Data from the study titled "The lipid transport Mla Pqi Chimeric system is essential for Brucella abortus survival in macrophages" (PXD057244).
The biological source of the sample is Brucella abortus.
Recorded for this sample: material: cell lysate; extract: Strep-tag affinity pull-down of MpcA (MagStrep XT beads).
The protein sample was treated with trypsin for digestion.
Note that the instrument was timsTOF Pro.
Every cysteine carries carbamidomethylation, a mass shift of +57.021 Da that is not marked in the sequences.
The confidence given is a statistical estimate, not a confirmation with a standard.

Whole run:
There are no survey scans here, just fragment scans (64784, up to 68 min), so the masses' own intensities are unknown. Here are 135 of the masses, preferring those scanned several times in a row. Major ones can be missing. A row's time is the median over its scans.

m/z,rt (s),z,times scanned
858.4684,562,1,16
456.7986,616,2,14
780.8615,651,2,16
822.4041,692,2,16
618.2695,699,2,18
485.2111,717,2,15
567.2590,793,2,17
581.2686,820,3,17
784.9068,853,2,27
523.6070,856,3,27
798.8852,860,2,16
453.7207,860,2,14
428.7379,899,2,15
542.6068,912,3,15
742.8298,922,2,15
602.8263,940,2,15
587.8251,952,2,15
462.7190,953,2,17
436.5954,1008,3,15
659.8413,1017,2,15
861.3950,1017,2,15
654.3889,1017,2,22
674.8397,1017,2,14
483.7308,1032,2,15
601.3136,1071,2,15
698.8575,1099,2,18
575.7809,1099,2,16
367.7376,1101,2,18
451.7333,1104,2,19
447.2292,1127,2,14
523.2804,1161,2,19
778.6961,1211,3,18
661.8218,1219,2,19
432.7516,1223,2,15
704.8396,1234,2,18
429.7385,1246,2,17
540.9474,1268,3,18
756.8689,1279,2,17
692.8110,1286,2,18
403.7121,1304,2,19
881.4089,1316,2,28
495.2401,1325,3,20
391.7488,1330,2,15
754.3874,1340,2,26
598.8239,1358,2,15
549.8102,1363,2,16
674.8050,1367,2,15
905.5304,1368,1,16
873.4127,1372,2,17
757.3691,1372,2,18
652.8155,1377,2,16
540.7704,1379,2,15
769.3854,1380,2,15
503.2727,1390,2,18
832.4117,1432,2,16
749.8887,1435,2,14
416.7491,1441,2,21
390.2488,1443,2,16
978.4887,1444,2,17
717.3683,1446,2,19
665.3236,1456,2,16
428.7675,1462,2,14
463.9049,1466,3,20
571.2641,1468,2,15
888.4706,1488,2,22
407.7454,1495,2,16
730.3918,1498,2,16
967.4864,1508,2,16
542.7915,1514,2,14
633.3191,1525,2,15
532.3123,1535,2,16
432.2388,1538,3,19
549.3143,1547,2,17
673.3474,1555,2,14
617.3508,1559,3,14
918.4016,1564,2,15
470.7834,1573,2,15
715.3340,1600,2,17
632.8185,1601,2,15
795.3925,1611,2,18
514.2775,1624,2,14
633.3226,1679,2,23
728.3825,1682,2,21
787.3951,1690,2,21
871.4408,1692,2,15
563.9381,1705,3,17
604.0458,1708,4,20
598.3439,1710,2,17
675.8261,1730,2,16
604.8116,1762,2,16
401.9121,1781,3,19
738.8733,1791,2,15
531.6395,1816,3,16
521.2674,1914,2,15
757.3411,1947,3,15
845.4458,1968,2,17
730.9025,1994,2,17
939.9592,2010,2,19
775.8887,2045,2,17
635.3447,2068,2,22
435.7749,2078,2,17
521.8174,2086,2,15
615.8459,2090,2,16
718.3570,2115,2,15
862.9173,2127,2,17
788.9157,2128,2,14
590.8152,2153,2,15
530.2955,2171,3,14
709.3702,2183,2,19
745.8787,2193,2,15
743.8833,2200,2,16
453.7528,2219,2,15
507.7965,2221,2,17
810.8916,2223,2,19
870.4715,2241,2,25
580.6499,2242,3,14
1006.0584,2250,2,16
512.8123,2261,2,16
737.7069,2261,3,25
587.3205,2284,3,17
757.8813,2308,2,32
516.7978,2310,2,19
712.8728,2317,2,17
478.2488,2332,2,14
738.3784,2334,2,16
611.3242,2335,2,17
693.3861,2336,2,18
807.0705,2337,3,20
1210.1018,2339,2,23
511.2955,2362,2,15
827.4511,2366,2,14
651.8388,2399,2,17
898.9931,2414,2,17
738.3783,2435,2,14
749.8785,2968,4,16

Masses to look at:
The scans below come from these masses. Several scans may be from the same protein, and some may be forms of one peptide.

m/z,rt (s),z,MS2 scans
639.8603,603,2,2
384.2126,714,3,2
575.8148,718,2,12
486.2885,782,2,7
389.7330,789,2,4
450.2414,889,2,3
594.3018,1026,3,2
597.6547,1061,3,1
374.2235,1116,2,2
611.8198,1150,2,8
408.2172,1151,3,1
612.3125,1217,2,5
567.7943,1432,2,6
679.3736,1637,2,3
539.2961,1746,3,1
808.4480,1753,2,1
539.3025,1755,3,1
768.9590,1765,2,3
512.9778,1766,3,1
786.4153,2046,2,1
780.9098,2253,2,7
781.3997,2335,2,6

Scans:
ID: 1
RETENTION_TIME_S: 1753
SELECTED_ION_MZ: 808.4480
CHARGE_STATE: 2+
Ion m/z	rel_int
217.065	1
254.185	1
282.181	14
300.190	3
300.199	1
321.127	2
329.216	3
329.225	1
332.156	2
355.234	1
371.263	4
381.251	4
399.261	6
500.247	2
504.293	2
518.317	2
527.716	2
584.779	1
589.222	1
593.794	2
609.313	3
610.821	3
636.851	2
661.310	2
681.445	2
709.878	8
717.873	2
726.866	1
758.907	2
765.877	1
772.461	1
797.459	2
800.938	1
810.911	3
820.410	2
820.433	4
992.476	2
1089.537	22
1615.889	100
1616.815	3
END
First choice: VVTVKPGDTMASLAAR
Certainty: 90%
Protein: Hypothetical peptidase (BruAb1_1746, Q57BC0)
Annotation: 282.181 is b(3)-H2O, 300.190 is b(3), 329.216 is internal TVK, 371.263 is a(4), 381.251 is b(4)-H2O, 399.261 is b(4), 609.313 is y(12)^2, 758.907 is y(15)^2, 820.433 is y(8), 992.476 is y(10), 1089.537 is y(11)

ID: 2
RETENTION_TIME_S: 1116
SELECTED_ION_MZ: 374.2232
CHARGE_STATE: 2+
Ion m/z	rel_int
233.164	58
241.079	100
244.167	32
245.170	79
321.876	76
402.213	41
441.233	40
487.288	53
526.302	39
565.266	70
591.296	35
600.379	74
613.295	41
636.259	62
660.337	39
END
First choice: FLTAAPK
Certainty: 98%
Protein: Hypothetical peptidase (BruAb1_1746, Q57BC0)
Annotation: 233.164 is a(2), 244.167 is y(2), 487.288 is y(5), 600.379 is y(6)

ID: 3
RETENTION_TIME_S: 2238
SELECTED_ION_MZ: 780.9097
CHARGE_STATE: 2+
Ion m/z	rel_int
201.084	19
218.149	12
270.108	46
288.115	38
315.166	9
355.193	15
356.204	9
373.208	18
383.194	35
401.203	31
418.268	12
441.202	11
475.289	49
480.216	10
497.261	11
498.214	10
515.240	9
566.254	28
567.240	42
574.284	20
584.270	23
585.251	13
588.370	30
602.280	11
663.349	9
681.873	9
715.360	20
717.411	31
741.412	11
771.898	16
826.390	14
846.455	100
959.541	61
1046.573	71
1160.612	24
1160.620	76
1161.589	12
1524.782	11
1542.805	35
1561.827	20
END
First choice: AESINSLEELGTVAK
Certainty: 99%
Protein: Small ribosomal subunit protein uS9 (rpsI, Q57DW2)
Annotation: 201.084 is b(2), 218.149 is y(2), 270.108 is b(3)-H2O, 288.115 is b(3), 315.166 is internal SIN, 373.208 is a(4), 383.194 is b(4)-H2O, 401.203 is b(4), 418.268 is y(4), 475.289 is y(5), 498.214 is b(5)-NH3, 515.240 is b(5), 574.284 is a(6), 584.270 is b(6)-H2O, 585.251 is b(6)-NH3, 588.370 is y(6), 602.280 is b(6), 715.360 is b(7), 717.411 is y(7), 771.898 is prec-H2O^2, 826.390 is b(8)-H2O, 846.455 is y(8), 959.541 is y(9), 1046.573 is y(10), 1160.612 is y(11)

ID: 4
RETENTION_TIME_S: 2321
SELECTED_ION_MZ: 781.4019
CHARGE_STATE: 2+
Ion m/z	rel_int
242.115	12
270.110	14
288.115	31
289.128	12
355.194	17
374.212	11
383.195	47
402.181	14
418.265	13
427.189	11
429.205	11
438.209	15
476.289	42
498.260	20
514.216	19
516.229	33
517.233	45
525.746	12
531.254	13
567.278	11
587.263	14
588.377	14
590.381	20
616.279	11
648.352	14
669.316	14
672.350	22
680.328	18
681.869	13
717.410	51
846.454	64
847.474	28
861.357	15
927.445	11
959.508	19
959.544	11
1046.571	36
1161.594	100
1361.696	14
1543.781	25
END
Compared with scan 3, this peptide measures about 0.98 Da heavier. Recurring here: scan 3's b(3), y(4), y(6), y(7), y(8), y(9) and y(10). Moved by the same mass: scan 3's b(5) to 516.229, y(11) to 1161.594.
First choice: AESIN(deam)SLEELGTVAK
Certainty: 99%
Protein: Small ribosomal subunit protein uS9 (rpsI, Q57DW2)
Annotation: 270.110 is b(3)-H2O, 288.115 is b(3), 383.195 is b(4)-H2O, 418.265 is y(4), 516.229 is b(5), 588.377 is y(6), 672.350 is y(13)-H2O^2, 717.410 is y(7), 846.454 is y(8), 959.544 is y(9), 1046.571 is y(10), 1161.594 is y(11), 1361.696 is y(13)

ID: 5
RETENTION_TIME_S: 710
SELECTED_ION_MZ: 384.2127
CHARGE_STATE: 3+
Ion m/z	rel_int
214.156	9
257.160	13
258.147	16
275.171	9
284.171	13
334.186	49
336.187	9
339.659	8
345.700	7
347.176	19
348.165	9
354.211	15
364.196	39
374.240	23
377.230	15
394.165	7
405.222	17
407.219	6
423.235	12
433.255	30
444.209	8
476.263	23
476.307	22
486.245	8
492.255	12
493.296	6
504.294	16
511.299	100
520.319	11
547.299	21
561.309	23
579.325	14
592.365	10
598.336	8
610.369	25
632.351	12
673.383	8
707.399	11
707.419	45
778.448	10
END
First choice: TEAAAPVHVQK
Certainty: 99%
Protein: Small ribosomal subunit protein uS9 (rpsI, Q57DW2)
Annotation: 257.160 is y(2)-H2O, 258.147 is y(2)-NH3, 275.171 is y(2), 334.186 is internal PVH, 345.700 is y(6)-NH3^2, 354.211 is y(6)^2, 374.240 is y(3), 405.222 is internal APVH, 433.255 is internal PVHV, 444.209 is b(5), 511.299 is y(4), 610.369 is y(5), 707.419 is y(6), 778.448 is y(7)

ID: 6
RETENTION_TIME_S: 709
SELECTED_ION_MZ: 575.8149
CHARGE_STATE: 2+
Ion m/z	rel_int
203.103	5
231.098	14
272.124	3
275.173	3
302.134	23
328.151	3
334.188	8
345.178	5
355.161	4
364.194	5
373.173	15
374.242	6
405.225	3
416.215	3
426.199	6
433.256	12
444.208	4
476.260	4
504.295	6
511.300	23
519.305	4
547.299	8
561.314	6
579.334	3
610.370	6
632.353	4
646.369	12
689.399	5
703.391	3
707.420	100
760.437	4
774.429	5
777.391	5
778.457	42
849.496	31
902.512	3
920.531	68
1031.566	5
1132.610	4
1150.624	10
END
The same neutral mass as scan 5, at another charge and at about the same time. The peaks in common include scan 5's b(5), y(2), y(3), y(4), y(5), y(6) and y(7).
First choice: TEAAAPVHVQK
Certainty: 99%
Protein: Small ribosomal subunit protein uS9 (rpsI, Q57DW2)
Annotation: 203.103 is a(2), 231.098 is b(2), 272.124 is internal EAA, 275.173 is y(2), 302.134 is b(3), 334.188 is internal PVH, 345.178 is a(4), 355.161 is b(4)-H2O, 373.173 is b(4), 374.242 is y(3), 405.225 is internal APVH, 416.215 is a(5), 426.199 is b(5)-H2O, 433.256 is internal PVHV, 444.208 is b(5), 511.300 is y(4), 561.314 is internal PVHVQ, 610.370 is y(5), 707.420 is y(6), 777.391 is b(8), 778.457 is y(7), 849.496 is y(8), 920.531 is y(9), 1031.566 is y(10)-H2O, 1150.624 is prec

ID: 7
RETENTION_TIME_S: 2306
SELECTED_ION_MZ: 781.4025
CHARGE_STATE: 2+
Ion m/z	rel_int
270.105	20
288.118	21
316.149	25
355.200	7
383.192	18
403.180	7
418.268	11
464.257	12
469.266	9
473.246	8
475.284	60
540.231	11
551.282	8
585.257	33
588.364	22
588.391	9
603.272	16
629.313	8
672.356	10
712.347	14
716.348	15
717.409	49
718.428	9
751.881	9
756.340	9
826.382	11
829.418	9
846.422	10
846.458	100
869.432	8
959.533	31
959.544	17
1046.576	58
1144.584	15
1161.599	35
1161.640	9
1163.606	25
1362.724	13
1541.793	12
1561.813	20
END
The same precursor as scan 4 and at about the same time. The peaks in common include that scan's b(3), y(4), y(6), y(7), y(8), y(9), y(10) and y(11).
First choice: AESIN(deam)SLEELGTVAK
Certainty: 99%
Protein: Small ribosomal subunit protein uS9 (rpsI, Q57DW2)
Annotation: 270.105 is b(3)-H2O, 288.118 is b(3), 316.149 is internal SIN(deam), 383.192 is b(4)-H2O, 403.180 is internal SIN(deam)S, 418.268 is y(4), 475.284 is y(5), 585.257 is b(6)-H2O, 588.364 is y(6), 603.272 is b(6), 672.356 is y(13)-H2O^2, 716.348 is b(7), 717.409 is y(7), 829.418 is y(8)-NH3, 846.458 is y(8), 959.544 is y(9), 1046.576 is y(10), 1144.584 is y(11)-NH3, 1161.599 is y(11)

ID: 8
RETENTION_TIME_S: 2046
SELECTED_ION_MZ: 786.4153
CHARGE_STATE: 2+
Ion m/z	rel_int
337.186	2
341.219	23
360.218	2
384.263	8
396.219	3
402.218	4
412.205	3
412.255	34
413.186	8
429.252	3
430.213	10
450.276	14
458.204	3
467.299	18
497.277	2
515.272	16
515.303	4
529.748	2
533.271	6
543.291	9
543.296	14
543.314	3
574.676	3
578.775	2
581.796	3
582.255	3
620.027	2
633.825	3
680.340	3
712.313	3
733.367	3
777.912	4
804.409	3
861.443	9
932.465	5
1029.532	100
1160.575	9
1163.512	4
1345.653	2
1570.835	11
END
First choice: LLNAMPAGATVSVGDR
Certainty: 99%
Protein: Hypothetical peptidase (BruAb1_1746, Q57BC0)
Annotation: 341.219 is b(3), 384.263 is a(4), 412.255 is b(4), 430.213 is internal LNAM, 515.272 is y(11)^2, 515.303 is a(5), 533.271 is y(5), 543.296 is b(5), 777.912 is prec-NH3^2, 861.443 is y(9), 1029.532 is y(11), 1160.575 is y(12), 1345.653 is y(14)

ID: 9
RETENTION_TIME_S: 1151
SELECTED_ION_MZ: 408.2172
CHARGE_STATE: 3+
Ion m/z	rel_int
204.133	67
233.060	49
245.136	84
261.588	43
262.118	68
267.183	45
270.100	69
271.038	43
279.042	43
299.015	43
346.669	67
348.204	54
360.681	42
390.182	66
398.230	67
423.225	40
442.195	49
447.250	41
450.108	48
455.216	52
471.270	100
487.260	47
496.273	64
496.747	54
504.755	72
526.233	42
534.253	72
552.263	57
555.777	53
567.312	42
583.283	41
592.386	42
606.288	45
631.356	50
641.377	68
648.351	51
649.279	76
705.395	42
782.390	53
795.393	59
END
First choice: ITVNDKEFEK
Certainty: 99%
Protein: Small ribosomal subunit protein uS9 (rpsI, Q57DW2)
Annotation: 423.225 is y(3), 455.216 is y(7)^2, 504.755 is y(8)^2, 534.253 is y(4)-H2O, 552.263 is y(4), 782.390 is b(7)-H2O, 795.393 is y(6)

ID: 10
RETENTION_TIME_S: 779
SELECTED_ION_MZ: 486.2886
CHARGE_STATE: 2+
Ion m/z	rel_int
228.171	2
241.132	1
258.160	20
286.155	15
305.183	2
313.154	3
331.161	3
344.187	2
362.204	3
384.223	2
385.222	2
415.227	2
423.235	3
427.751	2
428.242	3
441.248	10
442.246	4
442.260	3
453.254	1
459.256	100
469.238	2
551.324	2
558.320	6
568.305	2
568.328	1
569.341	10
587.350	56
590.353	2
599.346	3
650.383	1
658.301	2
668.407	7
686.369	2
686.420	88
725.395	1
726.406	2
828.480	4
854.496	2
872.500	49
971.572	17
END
First choice: VWVKPGTGK
Certainty: 99%
Protein: Small ribosomal subunit protein uS9 (rpsI, Q57DW2)
Annotation: 228.171 is internal VK, 258.160 is a(2), 286.155 is b(2), 305.183 is y(3), 313.154 is internal PGTG, 362.204 is y(4), 384.223 is internal KPGT, 385.222 is b(3), 427.751 is y(8)-H2O^2, 428.242 is y(8)-NH3^2, 441.248 is y(5)-H2O, 459.256 is y(5), 569.341 is y(6)-H2O, 587.350 is y(6), 668.407 is y(7)-H2O, 686.420 is y(7), 854.496 is y(8)-H2O, 872.500 is y(8), 971.572 is prec

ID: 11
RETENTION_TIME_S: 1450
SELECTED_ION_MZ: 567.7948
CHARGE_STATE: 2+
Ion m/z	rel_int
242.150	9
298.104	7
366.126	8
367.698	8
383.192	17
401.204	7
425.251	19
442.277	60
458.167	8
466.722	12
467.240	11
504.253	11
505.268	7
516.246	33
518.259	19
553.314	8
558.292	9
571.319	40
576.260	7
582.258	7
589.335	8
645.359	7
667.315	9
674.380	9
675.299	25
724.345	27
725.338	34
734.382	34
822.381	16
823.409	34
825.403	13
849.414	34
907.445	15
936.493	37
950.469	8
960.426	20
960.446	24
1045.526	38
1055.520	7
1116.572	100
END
First choice: ALTDYEPGLR
Certainty: 99%
Protein: Small ribosomal subunit protein uS9 (rpsI, Q57DW2)
Annotation: 367.698 is y(6)^2, 383.192 is b(4)-H2O, 401.204 is b(4), 425.251 is y(4)-NH3, 442.277 is y(4), 466.722 is y(8)-H2O^2, 553.314 is y(5)-H2O, 571.319 is y(5), 675.299 is b(6)-H2O, 734.382 is y(6), 849.414 is y(7), 950.469 is y(8), 1045.526 is y(9)-H2O
Another precursor seems to contribute: VVIVGYGSQGR, 2+, precursor 567.82. Ions: 504.253 is y(5), 667.315 is y(6), 823.409 is y(8), 936.493 is y(9)

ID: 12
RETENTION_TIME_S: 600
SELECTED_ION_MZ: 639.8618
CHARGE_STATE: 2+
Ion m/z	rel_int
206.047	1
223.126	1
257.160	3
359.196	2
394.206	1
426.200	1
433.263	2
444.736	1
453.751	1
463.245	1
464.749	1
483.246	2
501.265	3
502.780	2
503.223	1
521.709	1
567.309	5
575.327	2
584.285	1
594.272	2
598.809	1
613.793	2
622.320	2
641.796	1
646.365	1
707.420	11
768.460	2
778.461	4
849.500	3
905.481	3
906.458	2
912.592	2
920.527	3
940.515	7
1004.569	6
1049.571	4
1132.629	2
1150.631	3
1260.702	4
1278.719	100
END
Against scan 6, the neutral mass is about 128.09 Da heavier. Recurring here: scan 6's y(6), y(7), y(8) and y(9). Shifted by that mass: scan 6's b(2) to 359.196 (b(3) here), b(4) to 501.265 (b(5) here), b(8) to 905.481 (b(9) here).
First choice: KTEAAAPVHVQK
Certainty: 99%
Protein: Small ribosomal subunit protein uS9 (rpsI, Q57DW2)
Annotation: 257.160 is y(2)-H2O, 359.196 is b(3), 444.736 is b(9)-NH3^2, 501.265 is b(5), 502.780 is b(10)^2, 567.309 is y(11)-NH3^2, 707.420 is y(6), 778.461 is y(7), 849.500 is y(8), 905.481 is b(9), 920.527 is y(9), 1004.569 is b(10), 1049.571 is y(10), 1132.629 is b(11), 1150.631 is y(11), 1278.719 is prec

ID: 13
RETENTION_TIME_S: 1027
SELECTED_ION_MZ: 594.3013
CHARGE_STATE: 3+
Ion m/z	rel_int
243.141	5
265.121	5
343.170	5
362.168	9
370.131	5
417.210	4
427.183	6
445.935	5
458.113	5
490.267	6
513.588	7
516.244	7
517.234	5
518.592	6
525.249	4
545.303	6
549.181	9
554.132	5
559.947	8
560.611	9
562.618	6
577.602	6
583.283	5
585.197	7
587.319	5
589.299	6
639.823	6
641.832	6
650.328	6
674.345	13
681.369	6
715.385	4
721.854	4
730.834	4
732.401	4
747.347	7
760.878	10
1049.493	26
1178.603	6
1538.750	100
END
First choice: NKPYTKPDYEQELR
Certainty: 99%
Protein: Ferric uptake regulation protein (fur, P0C106)
Annotation: 243.141 is b(2), 362.168 is internal PYT, 490.267 is internal KPYT, 513.588 is y(12)^3, 516.244 is y(8)-H2O^2, 525.249 is y(8)^2, 545.303 is y(4), 587.319 is internal PYTKP, 589.299 is y(9)^2, 639.823 is y(10)^2, 674.345 is y(5), 715.385 is b(6)-NH3, 732.401 is b(6), 747.347 is b(12)^2, 760.878 is y(12)-H2O^2, 1049.493 is y(8), 1538.750 is y(12)

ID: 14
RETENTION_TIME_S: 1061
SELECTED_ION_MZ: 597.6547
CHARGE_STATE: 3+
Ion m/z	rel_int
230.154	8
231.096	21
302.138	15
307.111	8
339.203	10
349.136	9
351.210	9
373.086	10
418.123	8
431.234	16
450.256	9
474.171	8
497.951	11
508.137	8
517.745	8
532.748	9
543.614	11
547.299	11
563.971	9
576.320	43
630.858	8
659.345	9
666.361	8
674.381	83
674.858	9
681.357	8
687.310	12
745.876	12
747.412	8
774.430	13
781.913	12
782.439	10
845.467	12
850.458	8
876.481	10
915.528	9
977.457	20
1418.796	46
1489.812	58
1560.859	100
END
Against scan 6, the neutral mass is about 640.33 Da heavier. The peaks in common include that scan's b(2) and b(3). Moved by the same mass: that scan's y(7) to 1418.796 (y(13) here), y(8) to 1489.812 (y(14) here), y(9) to 1560.859 (y(15) here).
First choice: TEAAAPVHVQKLDAQGR
Certainty: 99%
Protein: Small ribosomal subunit protein uS9 (rpsI, Q57DW2)
Annotation: 231.096 is b(2), 302.138 is b(3), 339.203 is internal AAPV, 431.234 is y(4), 563.971 is y(16)^3, 576.320 is y(10)^2, 659.345 is y(6), 674.381 is y(12)^2, 845.467 is y(16)^2, 1418.796 is y(13), 1489.812 is y(14), 1560.859 is y(15)

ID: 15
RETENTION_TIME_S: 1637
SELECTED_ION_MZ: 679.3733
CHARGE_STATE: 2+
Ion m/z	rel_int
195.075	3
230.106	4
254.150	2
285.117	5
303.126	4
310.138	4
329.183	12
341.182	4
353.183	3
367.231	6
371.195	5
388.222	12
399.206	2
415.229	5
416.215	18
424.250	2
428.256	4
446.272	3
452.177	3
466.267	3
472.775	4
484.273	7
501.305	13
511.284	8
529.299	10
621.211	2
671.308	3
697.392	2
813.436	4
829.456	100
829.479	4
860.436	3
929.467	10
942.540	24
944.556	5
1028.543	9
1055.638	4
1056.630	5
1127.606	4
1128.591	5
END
First choice: GSSALLPASQAVTR
Certainty: 90%
Protein: Hypothetical peptidase (BruAb1_1746, Q57BC0)
Annotation: 285.117 is b(4)-H2O, 303.126 is b(4), 388.222 is a(5), 415.229 is y(8)^2, 416.215 is b(5), 428.256 is y(4)-H2O, 446.272 is y(4), 501.305 is a(6), 511.284 is b(6)-H2O, 529.299 is b(6), 697.392 is b(8), 829.456 is y(8), 942.540 is y(9), 1055.638 is y(10)

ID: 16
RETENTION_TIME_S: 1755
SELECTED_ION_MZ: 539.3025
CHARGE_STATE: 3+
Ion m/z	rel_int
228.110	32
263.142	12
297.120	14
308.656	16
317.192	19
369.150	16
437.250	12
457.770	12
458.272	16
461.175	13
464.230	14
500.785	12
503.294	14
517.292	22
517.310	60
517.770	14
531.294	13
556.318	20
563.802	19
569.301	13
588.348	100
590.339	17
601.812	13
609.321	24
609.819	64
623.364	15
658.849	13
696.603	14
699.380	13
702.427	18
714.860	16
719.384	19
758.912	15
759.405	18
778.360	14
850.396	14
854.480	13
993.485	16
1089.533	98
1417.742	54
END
The same neutral mass as scan 1, in a different charge state and at about the same time. Shared peaks include scan 1's y(11), y(12)^2 and y(15)^2.
First choice: VVTVKPGDTMASLAAR
Certainty: 99%
Protein: Hypothetical peptidase (BruAb1_1746, Q57BC0)
Annotation: 317.192 is y(3), 517.310 is y(5), 588.348 is y(6), 609.321 is y(12)^2, 658.849 is y(13)^2, 719.384 is y(7), 758.912 is y(15)^2, 1089.533 is y(11), 1417.742 is y(14)

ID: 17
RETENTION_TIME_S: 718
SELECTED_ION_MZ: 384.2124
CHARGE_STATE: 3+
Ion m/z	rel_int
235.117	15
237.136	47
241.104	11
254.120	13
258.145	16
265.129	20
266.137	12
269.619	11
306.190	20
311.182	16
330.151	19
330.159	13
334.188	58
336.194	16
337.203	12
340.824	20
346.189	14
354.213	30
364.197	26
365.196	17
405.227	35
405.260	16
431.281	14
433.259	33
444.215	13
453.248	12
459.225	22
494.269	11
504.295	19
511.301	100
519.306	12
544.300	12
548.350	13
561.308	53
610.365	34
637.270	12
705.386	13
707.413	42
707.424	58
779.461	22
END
The same neutral mass as scan 6, in a different charge state and at about the same time. Recurring here: that scan's b(5), y(4), y(5) and y(6).
First choice: TEAAAPVHVQK
Certainty: 90%
Protein: Small ribosomal subunit protein uS9 (rpsI, Q57DW2)
Annotation: 258.145 is y(2)-NH3, 334.188 is internal PVH, 354.213 is y(6)^2, 365.196 is internal HVQ, 405.227 is internal APVH, 433.259 is internal PVHV, 444.215 is b(5), 494.269 is y(4)-NH3, 511.301 is y(4), 610.365 is y(5), 707.424 is y(6)

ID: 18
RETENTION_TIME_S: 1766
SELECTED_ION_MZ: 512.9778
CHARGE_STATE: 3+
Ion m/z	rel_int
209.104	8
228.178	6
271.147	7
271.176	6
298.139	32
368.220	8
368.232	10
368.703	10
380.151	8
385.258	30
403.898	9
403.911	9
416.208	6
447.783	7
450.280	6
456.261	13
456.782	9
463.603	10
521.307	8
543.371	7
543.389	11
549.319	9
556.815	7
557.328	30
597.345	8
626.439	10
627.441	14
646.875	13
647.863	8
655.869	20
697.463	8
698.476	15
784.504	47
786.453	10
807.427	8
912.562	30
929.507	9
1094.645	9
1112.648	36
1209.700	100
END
First choice: LLTPAEQSAIKPLR
Certainty: 99%
Protein: Hypothetical peptidase (BruAb1_1746, Q57BC0)
Annotation: 271.176 is y(2)-NH3, 298.139 is internal PAE, 368.232 is y(3)-NH3, 385.258 is y(3), 447.783 is y(8)-H2O^2, 456.782 is y(8)^2, 521.307 is y(9)^2, 556.815 is y(10)^2, 626.439 is y(5), 646.875 is y(12)-H2O^2, 655.869 is y(12)^2, 697.463 is y(6), 784.504 is y(7), 912.562 is y(8), 1094.645 is y(10)-H2O, 1112.648 is y(10), 1209.700 is y(11)

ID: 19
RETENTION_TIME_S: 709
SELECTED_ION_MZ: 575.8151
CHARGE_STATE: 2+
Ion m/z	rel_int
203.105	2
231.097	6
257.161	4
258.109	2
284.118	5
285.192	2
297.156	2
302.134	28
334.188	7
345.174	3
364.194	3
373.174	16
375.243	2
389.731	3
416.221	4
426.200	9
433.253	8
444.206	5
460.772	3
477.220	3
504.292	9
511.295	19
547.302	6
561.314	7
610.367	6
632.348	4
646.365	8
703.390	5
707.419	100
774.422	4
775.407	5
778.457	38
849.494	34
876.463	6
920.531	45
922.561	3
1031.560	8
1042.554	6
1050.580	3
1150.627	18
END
The same neutral mass as scan 17, at another charge and at about the same time. Recurring here: scan 17's b(5), y(4), y(5) and y(6).
First choice: TEAAAPVHVQK
Certainty: 99%
Protein: Small ribosomal subunit protein uS9 (rpsI, Q57DW2)
Annotation: 203.105 is a(2), 231.097 is b(2), 257.161 is y(2)-H2O, 302.134 is b(3), 334.188 is internal PVH, 345.174 is a(4), 373.174 is b(4), 389.731 is y(7)^2, 426.200 is b(5)-H2O, 433.253 is internal PVHV, 444.206 is b(5), 460.772 is y(9)^2, 511.295 is y(4), 561.314 is internal PVHVQ, 610.367 is y(5), 707.419 is y(6), 778.457 is y(7), 849.494 is y(8), 876.463 is b(9), 920.531 is y(9), 1031.560 is y(10)-H2O, 1150.627 is prec

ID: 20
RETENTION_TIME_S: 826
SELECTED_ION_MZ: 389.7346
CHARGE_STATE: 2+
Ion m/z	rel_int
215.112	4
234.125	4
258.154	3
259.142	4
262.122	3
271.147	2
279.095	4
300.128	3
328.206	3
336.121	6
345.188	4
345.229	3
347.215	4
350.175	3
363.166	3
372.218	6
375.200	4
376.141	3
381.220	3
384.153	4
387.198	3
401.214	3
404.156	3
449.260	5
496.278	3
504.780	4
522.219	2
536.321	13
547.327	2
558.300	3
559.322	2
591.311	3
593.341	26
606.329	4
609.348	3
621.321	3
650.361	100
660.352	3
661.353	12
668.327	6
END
First choice: KGGFLTR
Certainty: 40%
Protein: Small ribosomal subunit protein uS9 (rpsI, Q57DW2), if the peptide is right
Annotation: 258.154 is y(2)-H2O, 259.142 is y(2)-NH3, 372.218 is y(3)-NH3, 375.200 is internal GGFL, 381.220 is prec-NH3^2, 536.321 is y(4), 593.341 is y(5), 650.361 is y(6)

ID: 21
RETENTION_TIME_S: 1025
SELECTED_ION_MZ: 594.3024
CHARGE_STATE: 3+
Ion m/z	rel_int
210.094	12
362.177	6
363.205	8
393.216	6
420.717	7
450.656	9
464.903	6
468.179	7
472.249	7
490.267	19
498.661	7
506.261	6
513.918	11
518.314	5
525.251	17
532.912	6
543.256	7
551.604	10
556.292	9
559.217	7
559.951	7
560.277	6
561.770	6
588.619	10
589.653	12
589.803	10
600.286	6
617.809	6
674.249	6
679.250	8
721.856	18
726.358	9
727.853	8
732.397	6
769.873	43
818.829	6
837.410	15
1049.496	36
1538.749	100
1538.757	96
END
Same precursor as scan 13 and at about the same time. Recurring here: that scan's b(6), y(8), y(8)^2 and y(12).
First choice: NKPYTKPDYEQELR
Certainty: 60%
Protein: Ferric uptake regulation protein (fur, P0C106), if the peptide is right
Annotation: 393.216 is internal YTK, 490.267 is internal KPYT, 525.251 is y(8)^2, 588.619 is prec-NH3^3, 732.397 is b(6), 769.873 is y(12)^2, 837.410 is y(6), 1049.496 is y(8), 1538.749 is y(12)

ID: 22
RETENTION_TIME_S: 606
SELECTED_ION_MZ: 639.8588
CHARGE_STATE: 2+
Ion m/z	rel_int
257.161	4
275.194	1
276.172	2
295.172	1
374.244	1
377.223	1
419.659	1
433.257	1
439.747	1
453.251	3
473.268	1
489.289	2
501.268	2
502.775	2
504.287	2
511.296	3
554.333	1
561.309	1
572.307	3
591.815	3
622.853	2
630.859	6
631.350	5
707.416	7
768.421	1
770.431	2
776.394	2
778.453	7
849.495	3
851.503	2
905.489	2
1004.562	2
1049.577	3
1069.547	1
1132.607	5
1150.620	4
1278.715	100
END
Same precursor as scan 12 and at about the same time. Recurring here: scan 12's b(10), b(10)^2, b(11), y(6), y(7), y(8), y(10) and y(11).
First choice: KTEAAAPVHVQK
Certainty: 99%
Protein: Small ribosomal subunit protein uS9 (rpsI, Q57DW2)
Annotation: 257.161 is y(2)-H2O, 374.244 is y(3), 433.257 is internal PVHV, 453.251 is b(9)^2, 501.268 is b(5), 502.775 is b(10)^2, 511.296 is y(4), 572.307 is b(6), 630.859 is prec-H2O^2, 631.350 is prec-NH3^2, 707.416 is y(6), 768.421 is b(8), 778.453 is y(7), 849.495 is y(8), 905.489 is b(9), 1004.562 is b(10), 1049.577 is y(10), 1132.607 is b(11), 1150.620 is y(11), 1278.715 is prec

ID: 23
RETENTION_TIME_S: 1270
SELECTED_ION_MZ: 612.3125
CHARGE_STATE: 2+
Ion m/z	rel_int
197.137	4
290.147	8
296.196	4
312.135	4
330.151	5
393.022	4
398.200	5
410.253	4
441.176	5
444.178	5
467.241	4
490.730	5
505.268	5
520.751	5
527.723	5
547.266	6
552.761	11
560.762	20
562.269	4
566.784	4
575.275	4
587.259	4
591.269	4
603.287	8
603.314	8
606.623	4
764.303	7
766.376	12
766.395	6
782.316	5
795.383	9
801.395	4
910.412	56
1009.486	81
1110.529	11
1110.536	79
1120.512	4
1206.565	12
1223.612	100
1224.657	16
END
First choice: ITVN(deam)DKEFEK
Certainty: 99%
Protein: Small ribosomal subunit protein uS9 (rpsI, Q57DW2)
Annotation: 296.196 is b(3)-H2O, 398.200 is y(6)^2, 603.314 is prec-H2O^2, 795.383 is y(6), 801.395 is b(7), 910.412 is y(7), 1009.486 is y(8), 1110.529 is y(9), 1223.612 is prec

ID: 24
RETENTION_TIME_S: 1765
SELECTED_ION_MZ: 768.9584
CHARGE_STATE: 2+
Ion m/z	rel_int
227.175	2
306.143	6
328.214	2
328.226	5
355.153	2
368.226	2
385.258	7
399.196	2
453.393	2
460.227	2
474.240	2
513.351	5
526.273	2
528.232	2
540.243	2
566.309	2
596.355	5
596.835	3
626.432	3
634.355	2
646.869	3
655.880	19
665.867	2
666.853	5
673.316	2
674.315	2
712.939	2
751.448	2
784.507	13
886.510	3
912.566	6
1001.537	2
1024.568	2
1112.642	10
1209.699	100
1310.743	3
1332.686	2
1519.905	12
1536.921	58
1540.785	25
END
Same neutral mass as scan 18, in a different charge state and at about the same time. Recurring here: that scan's y(3), y(5), y(7), y(8), y(10), y(11) and y(12)^2.
First choice: LLTPAEQSAIKPLR
Certainty: 99%
Protein: Hypothetical peptidase (BruAb1_1746, Q57BC0)
Annotation: 227.175 is b(2), 328.226 is b(3), 368.226 is y(3)-NH3, 385.258 is y(3), 513.351 is y(4), 596.355 is y(11)-H2O^2, 596.835 is y(11)-NH3^2, 626.432 is y(5), 646.869 is y(12)-H2O^2, 655.880 is y(12)^2, 784.507 is y(7), 912.566 is y(8), 1024.568 is b(10), 1112.642 is y(10), 1209.699 is y(11), 1310.743 is y(12), 1536.921 is prec

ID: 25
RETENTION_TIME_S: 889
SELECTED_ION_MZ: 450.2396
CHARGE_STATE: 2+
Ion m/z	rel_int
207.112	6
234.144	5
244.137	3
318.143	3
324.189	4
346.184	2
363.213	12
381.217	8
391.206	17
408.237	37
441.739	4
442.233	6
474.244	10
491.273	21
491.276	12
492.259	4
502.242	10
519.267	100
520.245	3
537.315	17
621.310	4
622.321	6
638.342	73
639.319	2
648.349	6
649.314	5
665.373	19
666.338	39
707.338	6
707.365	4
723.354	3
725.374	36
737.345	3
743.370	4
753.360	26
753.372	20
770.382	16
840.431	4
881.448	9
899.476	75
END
First choice: RSFQFSK
Certainty: 99%
Protein: Small ribosomal subunit protein uS9 (rpsI, Q57DW2)
Annotation: 234.144 is y(2), 244.137 is b(2), 363.213 is a(3), 381.217 is y(3), 391.206 is b(3), 491.273 is a(4), 502.242 is b(4)-NH3, 519.267 is b(4), 638.342 is y(5)-H2O, 639.319 is y(5)-NH3, 649.314 is b(5)-NH3, 666.338 is b(5), 725.374 is y(6)-H2O, 743.370 is y(6), 753.372 is b(6), 899.476 is prec

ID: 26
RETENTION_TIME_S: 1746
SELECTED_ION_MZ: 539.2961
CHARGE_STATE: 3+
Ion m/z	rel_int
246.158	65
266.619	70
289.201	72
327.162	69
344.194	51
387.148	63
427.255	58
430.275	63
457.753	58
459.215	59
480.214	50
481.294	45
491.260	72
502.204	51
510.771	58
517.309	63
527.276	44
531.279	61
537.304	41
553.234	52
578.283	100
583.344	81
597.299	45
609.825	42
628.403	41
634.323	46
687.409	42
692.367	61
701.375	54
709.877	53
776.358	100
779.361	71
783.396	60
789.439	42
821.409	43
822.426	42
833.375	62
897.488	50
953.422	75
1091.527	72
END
First choice: VVTVKPGDTMASLAAR
Certainty: 90%
Protein: Hypothetical peptidase (BruAb1_1746, Q57BC0)
Annotation: 246.158 is y(2), 430.275 is y(4), 517.309 is y(5), 701.375 is y(7)-H2O, 897.488 is b(9)

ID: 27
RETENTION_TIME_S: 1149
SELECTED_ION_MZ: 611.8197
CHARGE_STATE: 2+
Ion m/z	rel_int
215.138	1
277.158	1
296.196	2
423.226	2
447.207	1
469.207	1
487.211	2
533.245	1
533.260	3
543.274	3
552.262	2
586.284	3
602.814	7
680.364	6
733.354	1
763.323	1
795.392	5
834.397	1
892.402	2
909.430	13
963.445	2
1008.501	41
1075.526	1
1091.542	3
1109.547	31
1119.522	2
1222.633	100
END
The same neutral mass as scan 9, in a different charge state and at about the same time. The peaks in common include scan 9's y(3), y(4) and y(6).
First choice: ITVNDKEFEK
Certainty: 99%
Protein: Small ribosomal subunit protein uS9 (rpsI, Q57DW2)
Annotation: 215.138 is b(2), 296.196 is b(3)-H2O, 423.226 is y(3), 543.274 is b(5), 552.262 is y(4), 602.814 is prec-H2O^2, 680.364 is y(5), 795.392 is y(6), 892.402 is y(7)-NH3, 909.430 is y(7), 1008.501 is y(8), 1091.542 is y(9)-H2O, 1109.547 is y(9), 1222.633 is prec

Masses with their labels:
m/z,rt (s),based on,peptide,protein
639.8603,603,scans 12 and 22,KTEAAAPVHVQK,rpsI
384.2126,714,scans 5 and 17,TEAAAPVHVQK,rpsI
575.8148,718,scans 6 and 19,TEAAAPVHVQK,rpsI
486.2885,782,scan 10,VWVKPGTGK,rpsI
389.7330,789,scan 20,KGGFLTR (only a guess),"rpsI, if the peptide is right"
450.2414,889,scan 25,RSFQFSK,rpsI
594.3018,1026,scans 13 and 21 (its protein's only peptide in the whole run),NKPYTKPDYEQELR,fur (rests on one peptide)
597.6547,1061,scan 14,TEAAAPVHVQKLDAQGR,rpsI
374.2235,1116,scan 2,FLTAAPK,Hypothetical peptidase (Q57BC0)
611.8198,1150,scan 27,ITVNDKEFEK,rpsI
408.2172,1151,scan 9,ITVNDKEFEK,rpsI
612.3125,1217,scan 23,ITVN(deam)DKEFEK,rpsI
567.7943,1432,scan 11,ALTDYEPGLR,rpsI
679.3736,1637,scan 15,GSSALLPASQAVTR,Hypothetical peptidase (Q57BC0)
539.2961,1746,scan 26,VVTVKPGDTMASLAAR,Hypothetical peptidase (Q57BC0)
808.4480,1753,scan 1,VVTVKPGDTMASLAAR,Hypothetical peptidase (Q57BC0)
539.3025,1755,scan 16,VVTVKPGDTMASLAAR,Hypothetical peptidase (Q57BC0)
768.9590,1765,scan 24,LLTPAEQSAIKPLR,Hypothetical peptidase (Q57BC0)
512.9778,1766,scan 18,LLTPAEQSAIKPLR,Hypothetical peptidase (Q57BC0)
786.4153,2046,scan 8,LLNAMPAGATVSVGDR,Hypothetical peptidase (Q57BC0)
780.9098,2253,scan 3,AESINSLEELGTVAK,rpsI
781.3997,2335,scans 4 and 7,AESIN(deam)SLEELGTVAK,rpsI

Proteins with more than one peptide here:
- Scans 1, 2, 8, 15, 16, 18, 24 and 26: 5 peptides of Hypothetical peptidase (BruAb1_1746, Q57BC0). These scans cover residues 404-424, 428-441, 444-459 and 472-487 of its 493 residues.
- Scans 3, 4, 5, 6, 7, 9, 10, 11, 12, 14, 17, 19, 22, 23, 25 and 27: 8 peptides of Small ribosomal subunit protein uS9 (rpsI, Q57DW2). These scans cover residues 2-33, 47-65, 114-123 and 151-157 of its 158 residues. Scan 20 may belong here too.